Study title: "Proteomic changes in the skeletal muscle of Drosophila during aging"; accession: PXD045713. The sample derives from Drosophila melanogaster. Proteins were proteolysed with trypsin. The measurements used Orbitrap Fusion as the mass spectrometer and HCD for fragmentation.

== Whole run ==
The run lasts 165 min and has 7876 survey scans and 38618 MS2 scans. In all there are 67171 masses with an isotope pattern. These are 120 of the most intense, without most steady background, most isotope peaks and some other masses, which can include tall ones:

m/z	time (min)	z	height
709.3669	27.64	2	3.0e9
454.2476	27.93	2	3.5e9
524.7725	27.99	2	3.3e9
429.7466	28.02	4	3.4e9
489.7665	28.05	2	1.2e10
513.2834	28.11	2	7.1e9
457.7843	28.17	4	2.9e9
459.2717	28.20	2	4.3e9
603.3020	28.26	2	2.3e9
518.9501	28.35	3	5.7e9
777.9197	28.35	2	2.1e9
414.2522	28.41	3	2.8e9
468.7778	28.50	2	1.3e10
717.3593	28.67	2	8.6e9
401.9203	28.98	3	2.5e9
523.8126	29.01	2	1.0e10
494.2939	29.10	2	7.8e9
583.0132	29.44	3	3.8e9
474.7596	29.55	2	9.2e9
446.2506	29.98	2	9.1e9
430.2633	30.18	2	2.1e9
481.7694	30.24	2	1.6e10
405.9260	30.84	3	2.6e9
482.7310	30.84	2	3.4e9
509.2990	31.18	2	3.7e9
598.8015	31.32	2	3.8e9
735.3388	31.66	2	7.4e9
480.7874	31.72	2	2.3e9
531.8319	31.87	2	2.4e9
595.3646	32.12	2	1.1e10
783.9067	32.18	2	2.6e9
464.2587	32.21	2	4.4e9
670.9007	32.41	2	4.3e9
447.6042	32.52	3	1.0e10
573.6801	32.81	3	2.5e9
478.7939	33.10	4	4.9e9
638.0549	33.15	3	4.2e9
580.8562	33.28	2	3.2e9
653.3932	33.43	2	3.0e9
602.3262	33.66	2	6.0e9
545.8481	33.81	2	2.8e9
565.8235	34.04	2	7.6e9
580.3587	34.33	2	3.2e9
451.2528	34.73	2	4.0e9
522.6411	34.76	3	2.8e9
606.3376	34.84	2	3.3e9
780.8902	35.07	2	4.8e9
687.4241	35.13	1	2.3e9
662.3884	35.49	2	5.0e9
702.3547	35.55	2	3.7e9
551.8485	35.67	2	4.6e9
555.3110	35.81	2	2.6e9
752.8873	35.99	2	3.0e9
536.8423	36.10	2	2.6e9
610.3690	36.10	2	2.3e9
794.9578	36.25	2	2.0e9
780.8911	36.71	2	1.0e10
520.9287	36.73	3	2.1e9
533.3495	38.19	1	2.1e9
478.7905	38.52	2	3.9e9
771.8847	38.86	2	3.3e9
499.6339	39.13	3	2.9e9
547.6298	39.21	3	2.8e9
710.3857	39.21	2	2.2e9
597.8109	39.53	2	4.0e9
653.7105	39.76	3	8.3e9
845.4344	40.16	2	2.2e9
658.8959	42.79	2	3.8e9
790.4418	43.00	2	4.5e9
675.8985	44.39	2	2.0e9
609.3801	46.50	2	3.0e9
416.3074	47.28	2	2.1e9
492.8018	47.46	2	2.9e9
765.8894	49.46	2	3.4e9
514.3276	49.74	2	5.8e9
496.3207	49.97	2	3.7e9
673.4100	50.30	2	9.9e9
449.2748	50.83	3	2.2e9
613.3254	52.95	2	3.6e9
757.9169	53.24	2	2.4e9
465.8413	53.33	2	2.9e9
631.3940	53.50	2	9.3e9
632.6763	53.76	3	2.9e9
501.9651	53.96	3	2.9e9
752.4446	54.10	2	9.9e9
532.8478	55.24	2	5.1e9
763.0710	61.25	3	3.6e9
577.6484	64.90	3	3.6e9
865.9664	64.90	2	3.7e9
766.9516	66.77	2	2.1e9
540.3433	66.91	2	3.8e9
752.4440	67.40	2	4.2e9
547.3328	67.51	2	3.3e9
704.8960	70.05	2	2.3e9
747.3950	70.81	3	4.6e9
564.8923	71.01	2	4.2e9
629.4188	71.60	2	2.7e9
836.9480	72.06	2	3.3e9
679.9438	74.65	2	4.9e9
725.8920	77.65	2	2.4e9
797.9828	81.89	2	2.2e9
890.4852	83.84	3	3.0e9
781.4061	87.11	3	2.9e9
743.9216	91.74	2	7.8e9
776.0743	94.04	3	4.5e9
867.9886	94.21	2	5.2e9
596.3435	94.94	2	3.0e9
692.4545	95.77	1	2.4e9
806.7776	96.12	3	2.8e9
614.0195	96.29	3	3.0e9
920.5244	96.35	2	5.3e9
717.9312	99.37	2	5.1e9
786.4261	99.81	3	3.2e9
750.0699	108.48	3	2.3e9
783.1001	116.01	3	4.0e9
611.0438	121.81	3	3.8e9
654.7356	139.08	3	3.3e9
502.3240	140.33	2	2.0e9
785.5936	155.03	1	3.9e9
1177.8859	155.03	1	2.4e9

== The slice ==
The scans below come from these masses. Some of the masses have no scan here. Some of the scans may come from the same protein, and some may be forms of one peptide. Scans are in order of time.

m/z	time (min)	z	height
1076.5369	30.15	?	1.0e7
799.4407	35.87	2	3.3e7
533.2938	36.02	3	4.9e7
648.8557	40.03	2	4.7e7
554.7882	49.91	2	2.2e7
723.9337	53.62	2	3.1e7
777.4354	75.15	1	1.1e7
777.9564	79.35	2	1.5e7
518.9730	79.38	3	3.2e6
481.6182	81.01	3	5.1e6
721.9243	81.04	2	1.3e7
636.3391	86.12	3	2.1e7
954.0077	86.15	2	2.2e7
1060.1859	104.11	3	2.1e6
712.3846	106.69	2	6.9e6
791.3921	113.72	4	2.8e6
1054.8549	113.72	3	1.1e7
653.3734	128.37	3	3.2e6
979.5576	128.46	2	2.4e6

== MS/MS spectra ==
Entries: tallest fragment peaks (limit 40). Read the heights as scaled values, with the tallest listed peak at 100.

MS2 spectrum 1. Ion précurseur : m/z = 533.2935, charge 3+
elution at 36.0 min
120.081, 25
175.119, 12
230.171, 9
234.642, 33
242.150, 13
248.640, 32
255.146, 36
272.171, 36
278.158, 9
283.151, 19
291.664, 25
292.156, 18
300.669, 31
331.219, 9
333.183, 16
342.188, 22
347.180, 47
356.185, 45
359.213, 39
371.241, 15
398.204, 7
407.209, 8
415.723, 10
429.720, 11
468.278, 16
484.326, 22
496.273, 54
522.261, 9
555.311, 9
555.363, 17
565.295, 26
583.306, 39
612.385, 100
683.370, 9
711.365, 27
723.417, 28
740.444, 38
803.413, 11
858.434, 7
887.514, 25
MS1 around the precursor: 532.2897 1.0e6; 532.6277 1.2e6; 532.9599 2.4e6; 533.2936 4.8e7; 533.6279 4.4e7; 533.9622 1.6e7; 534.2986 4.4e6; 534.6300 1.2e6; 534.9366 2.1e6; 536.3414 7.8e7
Leading candidate: [+229.1629]-EHSQFQGALVPR (very high, 99%)
From: IP06473p (Dmel\CG14130, Q9VTP1)
Assignments:
- 120.081: F immonium
- 175.119: y1
- 230.171: intact tag
- 242.150: internal GAL
- 248.640: b2^2
- 255.146: y2-NH3
- 272.171: y2
- 283.151: b3-H2O^2
- 292.156: b3^2
- 331.219: a1
- 347.180: b4-H2O^2
- 356.185: b4^2
- 359.213: b1
- 371.241: y3
- 429.720: b5^2
- 468.278: a2
- 484.326: y4
- 496.273: b2
- 522.261: b7^2
- 555.311: a3
- 555.363: y5
- 565.295: b3-H2O
- 583.306: b3
- 612.385: y6
- 683.370: a4
- 711.365: b4
- 723.417: y7-NH3
- 740.444: y7
- 858.434: b5
- 887.514: y8

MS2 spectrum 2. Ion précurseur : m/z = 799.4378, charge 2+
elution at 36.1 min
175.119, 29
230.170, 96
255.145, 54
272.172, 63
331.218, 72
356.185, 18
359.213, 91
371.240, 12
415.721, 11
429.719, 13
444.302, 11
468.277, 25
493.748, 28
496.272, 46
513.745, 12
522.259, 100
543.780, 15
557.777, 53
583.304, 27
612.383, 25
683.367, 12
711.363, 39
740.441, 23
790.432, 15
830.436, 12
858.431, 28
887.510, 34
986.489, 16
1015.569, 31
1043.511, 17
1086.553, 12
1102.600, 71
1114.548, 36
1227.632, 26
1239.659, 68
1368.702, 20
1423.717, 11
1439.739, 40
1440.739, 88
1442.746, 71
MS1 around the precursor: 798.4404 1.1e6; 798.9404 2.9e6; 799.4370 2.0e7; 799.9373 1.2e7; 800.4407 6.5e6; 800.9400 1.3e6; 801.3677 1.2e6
The same neutral mass as scan 1, at another charge and at about the same time. Shared peaks include that scan's b5, b7^2, y1, y2, y3, y6, y7 and y8.
Leading candidate: [+229.1629]-EHSQFQGALVPR (very high, 99%)
From: IP06473p (Dmel\CG14130, Q9VTP1)
Assignments:
- 175.119: y1
- 230.170: intact tag
- 255.145: y2-NH3
- 272.172: y2
- 331.218: a1
- 359.213: b1
- 371.240: y3
- 468.277: a2
- 493.748: b6^2
- 496.272: b2
- 513.745: b7-NH3^2
- 522.259: b7^2
- 557.777: b8^2
- 583.304: b3
- 612.383: y6
- 683.367: a4
- 711.363: b4
- 740.441: y7
- 790.432: prec-H2O^2
- 830.436: a5
- 858.431: b5
- 887.510: y8
- 986.489: b6
- 1015.569: y9
- 1043.511: b7
- 1086.553: a8
- 1102.600: y10
- 1114.548: b8
- 1227.632: b9
- 1239.659: y11

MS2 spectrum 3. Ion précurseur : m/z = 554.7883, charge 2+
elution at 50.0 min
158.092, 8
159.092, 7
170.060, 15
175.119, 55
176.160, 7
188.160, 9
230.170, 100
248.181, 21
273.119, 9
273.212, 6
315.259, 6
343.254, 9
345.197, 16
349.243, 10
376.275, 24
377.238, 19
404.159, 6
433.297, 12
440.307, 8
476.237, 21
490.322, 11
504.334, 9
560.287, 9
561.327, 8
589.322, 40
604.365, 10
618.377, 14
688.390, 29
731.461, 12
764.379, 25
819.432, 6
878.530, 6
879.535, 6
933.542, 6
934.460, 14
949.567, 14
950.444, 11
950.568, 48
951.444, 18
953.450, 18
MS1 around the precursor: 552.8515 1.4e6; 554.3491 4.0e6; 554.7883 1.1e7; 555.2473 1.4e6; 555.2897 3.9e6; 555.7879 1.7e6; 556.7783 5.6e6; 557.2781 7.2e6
Leading candidate: [+229.1629]-DMLVMDR (very high, 99%)
From: Isoform O of High affinity cAMP-specific and IBMX-insensitive 3',5'-cyclic phosphodiesterase 8 (Pde8, Q6NNF2-5) (or a close relative)
Assignments:
- 158.092: y1-NH3
- 175.119: y1
- 230.170: intact tag
- 273.119: y2-NH3
- 345.197: b1
- 404.159: y3-NH3
- 476.237: b2
- 561.327: a3
- 589.322: b3
- 688.390: b4
- 764.379: y6
- 819.432: b5
- 934.460: b6

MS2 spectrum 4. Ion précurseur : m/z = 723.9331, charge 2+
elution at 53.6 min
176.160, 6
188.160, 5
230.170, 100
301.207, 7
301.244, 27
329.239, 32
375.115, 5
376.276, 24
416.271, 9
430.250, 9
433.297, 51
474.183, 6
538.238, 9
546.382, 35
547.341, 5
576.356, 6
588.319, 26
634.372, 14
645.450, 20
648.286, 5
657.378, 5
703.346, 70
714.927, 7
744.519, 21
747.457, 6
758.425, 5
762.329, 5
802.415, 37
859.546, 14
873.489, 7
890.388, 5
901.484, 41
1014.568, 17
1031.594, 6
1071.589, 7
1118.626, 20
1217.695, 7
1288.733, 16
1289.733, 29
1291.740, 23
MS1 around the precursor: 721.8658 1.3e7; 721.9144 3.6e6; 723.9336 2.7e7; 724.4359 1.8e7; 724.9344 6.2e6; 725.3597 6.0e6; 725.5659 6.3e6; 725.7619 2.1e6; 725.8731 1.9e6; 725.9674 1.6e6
Leading candidate: [+229.1629]-VSGDDVVIGK[+229.1629] (very high, 99%)
From: DNA-directed RNA polymerase II subunit RPB2 (Polr2B, P08266)
Assignments:
- 230.170: intact tag
- 301.244: a1
- 329.239: b1
- 375.115: internal SGDD
- 376.276: y1
- 416.271: b2
- 433.297: y2
- 546.382: y3
- 588.319: b4
- 645.450: y4
- 703.346: b5
- 714.927: prec-H2O^2
- 744.519: y5
- 802.415: b6
- 859.546: y6
- 873.489: a7
- 901.484: b7
- 1014.568: b8
- 1031.594: y8
- 1071.589: b9
- 1118.626: y9

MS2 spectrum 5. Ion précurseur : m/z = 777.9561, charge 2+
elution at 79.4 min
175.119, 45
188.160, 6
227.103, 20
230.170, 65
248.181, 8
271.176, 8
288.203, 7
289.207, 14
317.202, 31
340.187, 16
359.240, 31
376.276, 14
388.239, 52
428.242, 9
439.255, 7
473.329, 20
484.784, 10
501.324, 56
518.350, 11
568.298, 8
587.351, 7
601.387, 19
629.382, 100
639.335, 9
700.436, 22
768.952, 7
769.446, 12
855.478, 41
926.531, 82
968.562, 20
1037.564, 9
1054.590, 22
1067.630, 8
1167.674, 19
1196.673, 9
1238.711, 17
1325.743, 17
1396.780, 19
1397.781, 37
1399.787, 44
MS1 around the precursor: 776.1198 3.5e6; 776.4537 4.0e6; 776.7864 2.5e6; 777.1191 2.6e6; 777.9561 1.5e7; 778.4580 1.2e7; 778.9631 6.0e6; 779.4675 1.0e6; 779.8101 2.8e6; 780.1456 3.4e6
Leading candidate: [+229.1629]-SALQPEIVEAIR (very high, 99%)
From: Isoform O of High affinity cAMP-specific and IBMX-insensitive 3',5'-cyclic phosphodiesterase 8 (Pde8, Q6NNF2-5)
Assignments:
- 175.119: y1
- 227.103: internal PE
- 230.170: intact tag
- 271.176: y2-NH3
- 288.203: y2
- 289.207: a1
- 317.202: b1
- 340.187: internal PEI
- 359.240: y3
- 388.239: b2
- 439.255: internal PEIV
- 473.329: a3
- 501.324: b3
- 568.298: internal PEIVE
- 587.351: y5
- 601.387: a4
- 629.382: b4
- 639.335: internal PEIVEA
- 700.436: y6
- 768.952: prec-H2O^2
- 769.446: prec-NH3^2
- 855.478: b6
- 926.531: y8
- 968.562: b7
- 1037.564: y9-NH3
- 1054.590: y9
- 1067.630: b8
- 1167.674: y10
- 1196.673: b9
- 1238.711: y11

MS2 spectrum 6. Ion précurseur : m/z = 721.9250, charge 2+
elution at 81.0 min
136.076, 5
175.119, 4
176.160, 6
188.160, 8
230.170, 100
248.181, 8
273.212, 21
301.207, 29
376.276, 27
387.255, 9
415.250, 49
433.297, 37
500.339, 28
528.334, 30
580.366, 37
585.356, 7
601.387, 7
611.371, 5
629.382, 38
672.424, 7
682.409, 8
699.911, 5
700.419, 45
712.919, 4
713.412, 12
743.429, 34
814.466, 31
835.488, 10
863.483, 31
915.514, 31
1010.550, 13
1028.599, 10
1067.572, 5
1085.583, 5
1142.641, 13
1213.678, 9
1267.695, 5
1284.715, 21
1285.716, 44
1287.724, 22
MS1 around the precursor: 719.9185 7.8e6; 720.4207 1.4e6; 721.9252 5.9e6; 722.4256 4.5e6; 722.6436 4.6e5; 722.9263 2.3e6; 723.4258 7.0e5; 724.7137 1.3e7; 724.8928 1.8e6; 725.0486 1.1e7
Leading candidate: [+229.1629]-ANLTAYFGK[+229.1629] (very high, 99%)
From: IP06473p (Dmel\CG14130, Q9VTP1)
Assignments:
- 136.076: Y immonium
- 230.170: intact tag
- 273.212: a1
- 301.207: b1
- 376.276: y1
- 387.255: a2
- 415.250: b2
- 433.297: y2
- 500.339: a3
- 528.334: b3
- 580.366: y3
- 601.387: a4
- 611.371: b4-H2O
- 629.382: b4
- 672.424: a5
- 682.409: b5-H2O
- 700.419: b5
- 712.919: prec-H2O^2
- 713.412: prec-NH3^2
- 743.429: y4
- 814.466: y5
- 835.488: a6
- 863.483: b6
- 915.514: y6
- 1010.550: b7
- 1028.599: y7
- 1067.572: b8
- 1142.641: y8

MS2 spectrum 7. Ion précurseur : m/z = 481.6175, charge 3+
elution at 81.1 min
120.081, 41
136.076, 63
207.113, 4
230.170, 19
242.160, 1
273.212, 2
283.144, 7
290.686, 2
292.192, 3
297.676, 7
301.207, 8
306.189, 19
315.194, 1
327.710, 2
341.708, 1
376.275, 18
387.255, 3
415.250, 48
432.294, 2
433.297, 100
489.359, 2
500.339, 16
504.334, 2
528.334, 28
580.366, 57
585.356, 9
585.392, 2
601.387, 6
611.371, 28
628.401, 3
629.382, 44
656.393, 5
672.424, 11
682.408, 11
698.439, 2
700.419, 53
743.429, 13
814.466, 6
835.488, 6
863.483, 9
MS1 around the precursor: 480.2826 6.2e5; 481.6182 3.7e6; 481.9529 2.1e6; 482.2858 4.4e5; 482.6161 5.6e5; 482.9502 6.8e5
The same neutral mass as scan 6, in a different charge state and at about the same time. Recurring here: scan 6's b4, b5, b6, y1, y2, y3, y4 and y5.
Leading candidate: [+229.1629]-ANLTAYFGK[+229.1629] (very high, 99%)
From: IP06473p (Dmel\CG14130, Q9VTP1)
Assignments:
- 120.081: F immonium
- 136.076: Y immonium
- 230.170: intact tag
- 273.212: a1
- 290.686: y3^2
- 301.207: b1
- 376.275: y1
- 387.255: a2
- 415.250: b2
- 433.297: y2
- 500.339: a3
- 528.334: b3
- 580.366: y3
- 601.387: a4
- 611.371: b4-H2O
- 629.382: b4
- 672.424: a5
- 682.408: b5-H2O
- 700.419: b5
- 743.429: y4
- 814.466: y5
- 835.488: a6
- 863.483: b6

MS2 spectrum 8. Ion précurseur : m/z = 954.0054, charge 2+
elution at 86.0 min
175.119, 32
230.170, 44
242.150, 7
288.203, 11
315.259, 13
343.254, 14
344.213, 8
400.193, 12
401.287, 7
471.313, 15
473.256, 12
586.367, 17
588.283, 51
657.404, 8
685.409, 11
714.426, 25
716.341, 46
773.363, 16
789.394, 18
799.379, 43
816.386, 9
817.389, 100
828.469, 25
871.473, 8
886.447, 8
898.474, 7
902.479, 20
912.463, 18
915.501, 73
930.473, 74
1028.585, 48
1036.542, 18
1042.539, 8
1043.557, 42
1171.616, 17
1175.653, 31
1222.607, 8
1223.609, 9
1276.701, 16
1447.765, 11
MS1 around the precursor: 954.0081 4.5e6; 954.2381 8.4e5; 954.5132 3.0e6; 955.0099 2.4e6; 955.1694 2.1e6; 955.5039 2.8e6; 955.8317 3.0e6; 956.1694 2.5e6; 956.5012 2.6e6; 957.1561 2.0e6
Leading candidate: [+229.1629]-IQVDADGNVFETTLR (high, 90%)
From: Cytoplasmic aconitate hydratase (Irp-1A, Q9NFX3)
Assignments:
- 175.119: y1
- 230.170: intact tag
- 288.203: y2
- 315.259: a1
- 343.254: b1
- 471.313: b2
- 685.409: b4
- 871.473: b6
- 1036.542: y9
- 1042.539: b8
- 1222.607: y11
- 1223.609: y11 iso1

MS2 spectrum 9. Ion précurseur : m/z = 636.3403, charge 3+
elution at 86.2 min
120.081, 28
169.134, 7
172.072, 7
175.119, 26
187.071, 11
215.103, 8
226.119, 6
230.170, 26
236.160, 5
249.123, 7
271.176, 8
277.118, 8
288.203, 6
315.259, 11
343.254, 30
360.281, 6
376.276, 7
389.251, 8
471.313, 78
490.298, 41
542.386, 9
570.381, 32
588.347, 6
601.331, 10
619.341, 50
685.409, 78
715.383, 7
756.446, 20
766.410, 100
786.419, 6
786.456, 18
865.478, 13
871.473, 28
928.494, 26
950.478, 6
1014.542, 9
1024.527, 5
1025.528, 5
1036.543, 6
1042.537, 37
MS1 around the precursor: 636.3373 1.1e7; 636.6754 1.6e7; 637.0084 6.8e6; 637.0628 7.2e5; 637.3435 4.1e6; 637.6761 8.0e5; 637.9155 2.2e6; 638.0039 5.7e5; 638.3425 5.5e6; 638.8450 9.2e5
The same neutral mass as scan 8, at another charge and at about the same time. Shared peaks include scan 8's b1, b2, b4, b6, b8, y1, y2 and y9.
Leading candidate: [+229.1629]-IQVDADGNVFETTLR (very high, 99%)
From: Cytoplasmic aconitate hydratase (Irp-1A, Q9NFX3)
Assignments:
- 120.081: F immonium
- 172.072: internal GN
- 175.119: y1
- 187.071: internal DA
- 215.103: internal VD
- 230.170: intact tag
- 249.123: internal FE-CO
- 271.176: y2-NH3
- 277.118: internal FE
- 288.203: y2
- 315.259: a1
- 343.254: b1
- 389.251: y3
- 471.313: b2
- 490.298: y4
- 542.386: a3
- 570.381: b3
- 601.331: y5-H2O
- 619.341: y5
- 685.409: b4
- 756.446: b5
- 766.410: y6
- 865.478: y7
- 871.473: b6
- 928.494: b7
- 1014.542: a8
- 1024.527: b8-H2O
- 1025.528: b8-H2O iso1
- 1036.543: y9
- 1042.537: b8

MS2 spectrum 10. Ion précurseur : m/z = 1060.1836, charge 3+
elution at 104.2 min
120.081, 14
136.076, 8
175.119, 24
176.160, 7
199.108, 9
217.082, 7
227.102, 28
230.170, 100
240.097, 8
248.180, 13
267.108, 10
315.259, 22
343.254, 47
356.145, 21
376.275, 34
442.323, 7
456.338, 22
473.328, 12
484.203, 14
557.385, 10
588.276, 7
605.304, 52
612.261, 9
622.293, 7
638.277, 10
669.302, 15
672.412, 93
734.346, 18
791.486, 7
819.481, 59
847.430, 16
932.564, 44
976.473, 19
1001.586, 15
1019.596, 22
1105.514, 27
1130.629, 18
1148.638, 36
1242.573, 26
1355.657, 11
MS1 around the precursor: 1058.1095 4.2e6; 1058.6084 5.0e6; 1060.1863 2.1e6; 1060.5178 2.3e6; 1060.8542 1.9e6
Leading candidate: [+229.1629]-IITDFISEPEEQQLHEEIEPYM[+15.9949]SR (high, 90%)
From: IP06473p (Dmel\CG14130, Q9VTP1)
Assignments:
- 120.081: F immonium
- 136.076: Y immonium
- 175.119: y1
- 199.108: internal EP-CO
- 217.082: internal TD
- 227.102: internal EP
- 230.170: intact tag
- 267.108: internal HE
- 315.259: a1
- 343.254: b1
- 356.145: internal EPE
- 456.338: b2
- 484.203: internal PEEQ
- 557.385: b3
- 605.304: y5-CH4SO
- 612.261: internal PEEQQ
- 669.302: y5
- 672.412: b4
- 734.346: y6-CH4SO
- 791.486: a5
- 819.481: b5
- 847.430: y7-CH4SO
- 932.564: b6
- 976.473: y8-CH4SO
- 1001.586: b7-H2O
- 1019.596: b7
- 1105.514: y9-CH4SO
- 1130.629: b8-H2O
- 1148.638: b8
- 1242.573: y10-CH4SO
- 1355.657: y11-CH4SO

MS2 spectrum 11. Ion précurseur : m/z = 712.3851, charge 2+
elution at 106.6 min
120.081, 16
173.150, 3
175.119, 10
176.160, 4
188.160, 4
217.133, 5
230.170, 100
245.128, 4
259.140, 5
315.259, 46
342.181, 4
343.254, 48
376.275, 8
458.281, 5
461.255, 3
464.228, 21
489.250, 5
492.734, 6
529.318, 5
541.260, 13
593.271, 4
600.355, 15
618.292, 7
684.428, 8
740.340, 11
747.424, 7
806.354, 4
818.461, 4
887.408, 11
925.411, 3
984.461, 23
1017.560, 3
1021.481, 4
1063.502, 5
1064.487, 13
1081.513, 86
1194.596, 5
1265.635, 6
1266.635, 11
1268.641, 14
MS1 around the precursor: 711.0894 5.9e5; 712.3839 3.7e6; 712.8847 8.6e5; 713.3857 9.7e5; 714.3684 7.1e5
Leading candidate: [+229.1629]-LPPFFEGMTR (very high, 99%)
From: Cytoplasmic aconitate hydratase (Irp-1A, Q9NFX3)
Assignments:
- 120.081: F immonium
- 175.119: y1
- 217.133: internal PF-CO
- 230.170: intact tag
- 245.128: internal PF
- 259.140: y2-NH3
- 315.259: a1
- 342.181: internal PPF
- 343.254: b1
- 464.228: y4
- 489.250: internal PPFF
- 492.734: y8^2
- 541.260: y9^2
- 593.271: y5
- 618.292: internal PPFFE
- 684.428: b4
- 740.340: y6
- 887.408: y7
- 984.461: y8
- 1017.560: b7
- 1063.502: y9-H2O
- 1064.487: y9-NH3
- 1081.513: y9

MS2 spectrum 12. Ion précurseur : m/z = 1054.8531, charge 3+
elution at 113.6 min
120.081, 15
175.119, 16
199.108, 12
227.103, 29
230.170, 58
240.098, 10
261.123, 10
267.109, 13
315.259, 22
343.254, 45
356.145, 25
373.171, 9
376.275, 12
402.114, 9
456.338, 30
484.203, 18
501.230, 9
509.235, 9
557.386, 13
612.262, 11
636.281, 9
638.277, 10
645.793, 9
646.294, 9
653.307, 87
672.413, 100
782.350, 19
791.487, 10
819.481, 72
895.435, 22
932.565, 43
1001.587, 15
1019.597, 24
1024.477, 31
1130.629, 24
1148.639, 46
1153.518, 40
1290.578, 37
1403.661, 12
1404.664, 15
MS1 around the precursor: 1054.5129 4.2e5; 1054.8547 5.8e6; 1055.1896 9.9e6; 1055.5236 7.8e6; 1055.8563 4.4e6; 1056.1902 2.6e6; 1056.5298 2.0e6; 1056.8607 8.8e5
Against scan 10, the neutral mass is about 15.99 Da lighter. Shared peaks include scan 10's b2, b3, b4, b5, b6, b7, b8 and y1. Moved by the same mass: that scan's y5 to 653.307.
Leading candidate: [+229.1629]-IITDFISEPEEQQLHEEIEPYMSR (very high, 99%)
From: IP06473p (Dmel\CG14130, Q9VTP1)
Assignments:
- 120.081: F immonium
- 175.119: y1
- 199.108: internal EP-CO
- 227.103: internal EP
- 230.170: intact tag
- 261.123: internal PY
- 267.109: internal HE
- 315.259: a1
- 343.254: b1
- 356.145: internal EPE
- 456.338: b2
- 484.203: internal PEEQ
- 509.235: internal LHEE
- 557.386: b3
- 612.262: internal PEEQQ
- 636.281: y5-NH3
- 645.793: y10^2
- 646.294: y10^2 iso1
- 653.307: y5
- 672.413: b4
- 782.350: y6
- 791.487: a5
- 819.481: b5
- 895.435: y7
- 932.565: b6
- 1001.587: b7-H2O
- 1019.597: b7
- 1024.477: y8
- 1130.629: b8-H2O
- 1148.639: b8
- 1153.518: y9
- 1290.578: y10
- 1403.661: y11
- 1404.664: y11 iso1

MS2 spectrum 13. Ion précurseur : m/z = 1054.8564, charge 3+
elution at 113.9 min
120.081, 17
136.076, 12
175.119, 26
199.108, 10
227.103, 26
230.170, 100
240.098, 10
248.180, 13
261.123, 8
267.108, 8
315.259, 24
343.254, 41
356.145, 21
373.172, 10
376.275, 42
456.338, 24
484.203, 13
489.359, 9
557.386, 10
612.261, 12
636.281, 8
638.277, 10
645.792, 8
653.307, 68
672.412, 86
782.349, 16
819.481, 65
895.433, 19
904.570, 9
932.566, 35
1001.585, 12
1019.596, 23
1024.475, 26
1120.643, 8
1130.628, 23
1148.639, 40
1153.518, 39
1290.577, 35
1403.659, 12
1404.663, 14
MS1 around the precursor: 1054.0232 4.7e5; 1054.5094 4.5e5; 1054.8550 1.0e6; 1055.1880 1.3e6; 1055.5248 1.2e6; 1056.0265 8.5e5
Same precursor as scan 12 and at about the same time. Recurring here: that scan's y5, y6, y7, y8, y9, y10, y10^2 and y11.
Leading candidate: [+229.1629]-IITDFISEPEEQQLHEEIEPYMSR (very high, 99%)
From: IP06473p (Dmel\CG14130, Q9VTP1)
Assignments:
- 120.081: F immonium
- 136.076: Y immonium
- 175.119: y1
- 199.108: internal EP-CO
- 227.103: internal EP
- 230.170: intact tag
- 261.123: internal PY
- 267.108: internal HE
- 315.259: a1
- 343.254: b1
- 356.145: internal EPE
- 456.338: b2
- 484.203: internal PEEQ
- 557.386: b3
- 612.261: internal PEEQQ
- 636.281: y5-NH3
- 645.792: y10^2
- 653.307: y5
- 672.412: b4
- 782.349: y6
- 819.481: b5
- 895.433: y7
- 904.570: a6
- 932.566: b6
- 1001.585: b7-H2O
- 1019.596: b7
- 1024.475: y8
- 1120.643: a8
- 1130.628: b8-H2O
- 1148.639: b8
- 1153.518: y9
- 1290.577: y10
- 1403.659: y11
- 1404.663: y11 iso1

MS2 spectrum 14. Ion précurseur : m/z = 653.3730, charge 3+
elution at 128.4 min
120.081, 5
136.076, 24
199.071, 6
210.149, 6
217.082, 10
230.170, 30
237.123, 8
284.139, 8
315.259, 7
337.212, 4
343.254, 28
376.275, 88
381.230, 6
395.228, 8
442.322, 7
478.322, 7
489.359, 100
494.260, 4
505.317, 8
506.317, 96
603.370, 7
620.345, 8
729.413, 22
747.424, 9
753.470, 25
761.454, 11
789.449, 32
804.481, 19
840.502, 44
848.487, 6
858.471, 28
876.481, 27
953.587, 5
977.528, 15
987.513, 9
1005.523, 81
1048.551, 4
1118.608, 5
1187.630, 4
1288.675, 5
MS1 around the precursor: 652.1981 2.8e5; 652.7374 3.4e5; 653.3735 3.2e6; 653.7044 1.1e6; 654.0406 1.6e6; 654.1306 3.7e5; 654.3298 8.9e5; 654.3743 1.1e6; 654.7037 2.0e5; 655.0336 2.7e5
Leading candidate: [+229.1629]-LYPWSEISTYIK[+229.1629] (very high, 99%)
From: Cytoplasmic aconitate hydratase (Irp-1A, Q9NFX3)
Assignments:
- 136.076: Y immonium
- 199.071: internal SE-H2O
- 217.082: internal SE
- 230.170: intact tag
- 284.139: internal PW
- 315.259: a1
- 343.254: b1
- 376.275: y1
- 478.322: a2
- 489.359: y2
- 506.317: b2
- 603.370: b3
- 753.470: y4
- 761.454: a4
- 789.449: b4
- 840.502: y5
- 848.487: a5
- 858.471: b5-H2O
- 876.481: b5
- 953.587: y6
- 977.528: a6
- 987.513: b6-H2O
- 1005.523: b6
- 1118.608: b7
- 1187.630: b8-H2O
- 1288.675: b9-H2O

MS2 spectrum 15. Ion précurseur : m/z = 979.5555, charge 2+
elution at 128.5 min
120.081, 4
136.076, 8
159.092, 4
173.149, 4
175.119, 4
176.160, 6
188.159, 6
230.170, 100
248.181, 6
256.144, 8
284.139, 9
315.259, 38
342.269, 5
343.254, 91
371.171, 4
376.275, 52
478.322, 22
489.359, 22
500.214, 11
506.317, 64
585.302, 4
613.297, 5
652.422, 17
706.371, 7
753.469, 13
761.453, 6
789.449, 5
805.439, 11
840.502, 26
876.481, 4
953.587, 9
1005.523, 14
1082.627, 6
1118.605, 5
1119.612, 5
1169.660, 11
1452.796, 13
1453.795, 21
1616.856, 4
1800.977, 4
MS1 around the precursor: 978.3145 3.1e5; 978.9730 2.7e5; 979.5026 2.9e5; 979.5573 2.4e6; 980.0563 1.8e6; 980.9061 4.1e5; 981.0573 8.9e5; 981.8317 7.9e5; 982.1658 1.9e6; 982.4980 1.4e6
Same neutral mass as scan 14, in a different charge state and at about the same time. The peaks in common include scan 14's b5, b6, b7, y1, y2, y4, y5 and y6.
Leading candidate: [+229.1629]-LYPWSEISTYIK[+229.1629] (very high, 99%)
From: Cytoplasmic aconitate hydratase (Irp-1A, Q9NFX3)
Assignments:
- 136.076: Y immonium
- 159.092: W immonium
- 230.170: intact tag
- 256.144: internal PW-CO
- 284.139: internal PW
- 315.259: a1
- 343.254: b1
- 371.171: internal PWS
- 376.275: y1
- 478.322: a2
- 489.359: y2
- 500.214: internal PWSE
- 506.317: b2
- 613.297: internal PWSEI
- 652.422: y3
- 753.469: y4
- 761.453: a4
- 789.449: b4
- 840.502: y5
- 876.481: b5
- 953.587: y6
- 1005.523: b6
- 1082.627: y7
- 1118.605: b7
- 1119.612: b7 iso1
- 1169.660: y8
- 1452.796: y10
- 1453.795: y10 iso1

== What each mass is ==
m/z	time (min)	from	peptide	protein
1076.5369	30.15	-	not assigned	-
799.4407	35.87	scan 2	[+229.1629]-EHSQFQGALVPR	IP06473p (Q9VTP1)
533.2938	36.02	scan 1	[+229.1629]-EHSQFQGALVPR	IP06473p (Q9VTP1)
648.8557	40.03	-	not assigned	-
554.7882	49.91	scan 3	[+229.1629]-DMLVMDR	Pde8 (or a close relative)
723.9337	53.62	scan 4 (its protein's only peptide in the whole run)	[+229.1629]-VSGDDVVIGK[+229.1629]	Polr2B (rests on one peptide)
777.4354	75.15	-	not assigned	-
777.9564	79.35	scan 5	[+229.1629]-SALQPEIVEAIR	Pde8
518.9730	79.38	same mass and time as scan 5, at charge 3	[+229.1629]-SALQPEIVEAIR	Pde8
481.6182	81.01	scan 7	[+229.1629]-ANLTAYFGK[+229.1629]	IP06473p (Q9VTP1)
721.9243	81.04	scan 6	[+229.1629]-ANLTAYFGK[+229.1629]	IP06473p (Q9VTP1)
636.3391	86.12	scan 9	[+229.1629]-IQVDADGNVFETTLR	Irp-1A
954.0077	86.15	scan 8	[+229.1629]-IQVDADGNVFETTLR	Irp-1A
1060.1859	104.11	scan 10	[+229.1629]-IITDFISEPEEQQLHEEIEPYM[+15.9949]SR	IP06473p (Q9VTP1)
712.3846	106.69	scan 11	[+229.1629]-LPPFFEGMTR	Irp-1A
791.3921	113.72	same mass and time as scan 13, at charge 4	[+229.1629]-IITDFISEPEEQQLHEEIEPYMSR	IP06473p (Q9VTP1)
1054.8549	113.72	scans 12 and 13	[+229.1629]-IITDFISEPEEQQLHEEIEPYMSR	IP06473p (Q9VTP1)
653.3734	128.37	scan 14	[+229.1629]-LYPWSEISTYIK[+229.1629]	Irp-1A
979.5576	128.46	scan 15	[+229.1629]-LYPWSEISTYIK[+229.1629]	Irp-1A

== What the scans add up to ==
- Scans 1, 2, 6, 7, 10, 12 and 13: 3 peptides of IP06473p (Dmel\CG14130, Q9VTP1). These scans cover residues 29-37, 52-75 and 232-243 of its 255 residues.
- Scans 3 and 5: 2 peptides of Isoform O of High affinity cAMP-specific and IBMX-insensitive 3',5'-cyclic phosphodiesterase 8 (Pde8, Q6NNF2-5). These scans cover residues 190-201 and 799-805 of its 1050 residues. 1 of the peptides could also come from a close relative.
- Scans 8, 9, 11, 14 and 15: 3 peptides of Cytoplasmic aconitate hydratase (Irp-1A, Q9NFX3). These scans cover residues 646-667 and 863-877 of its 902 residues.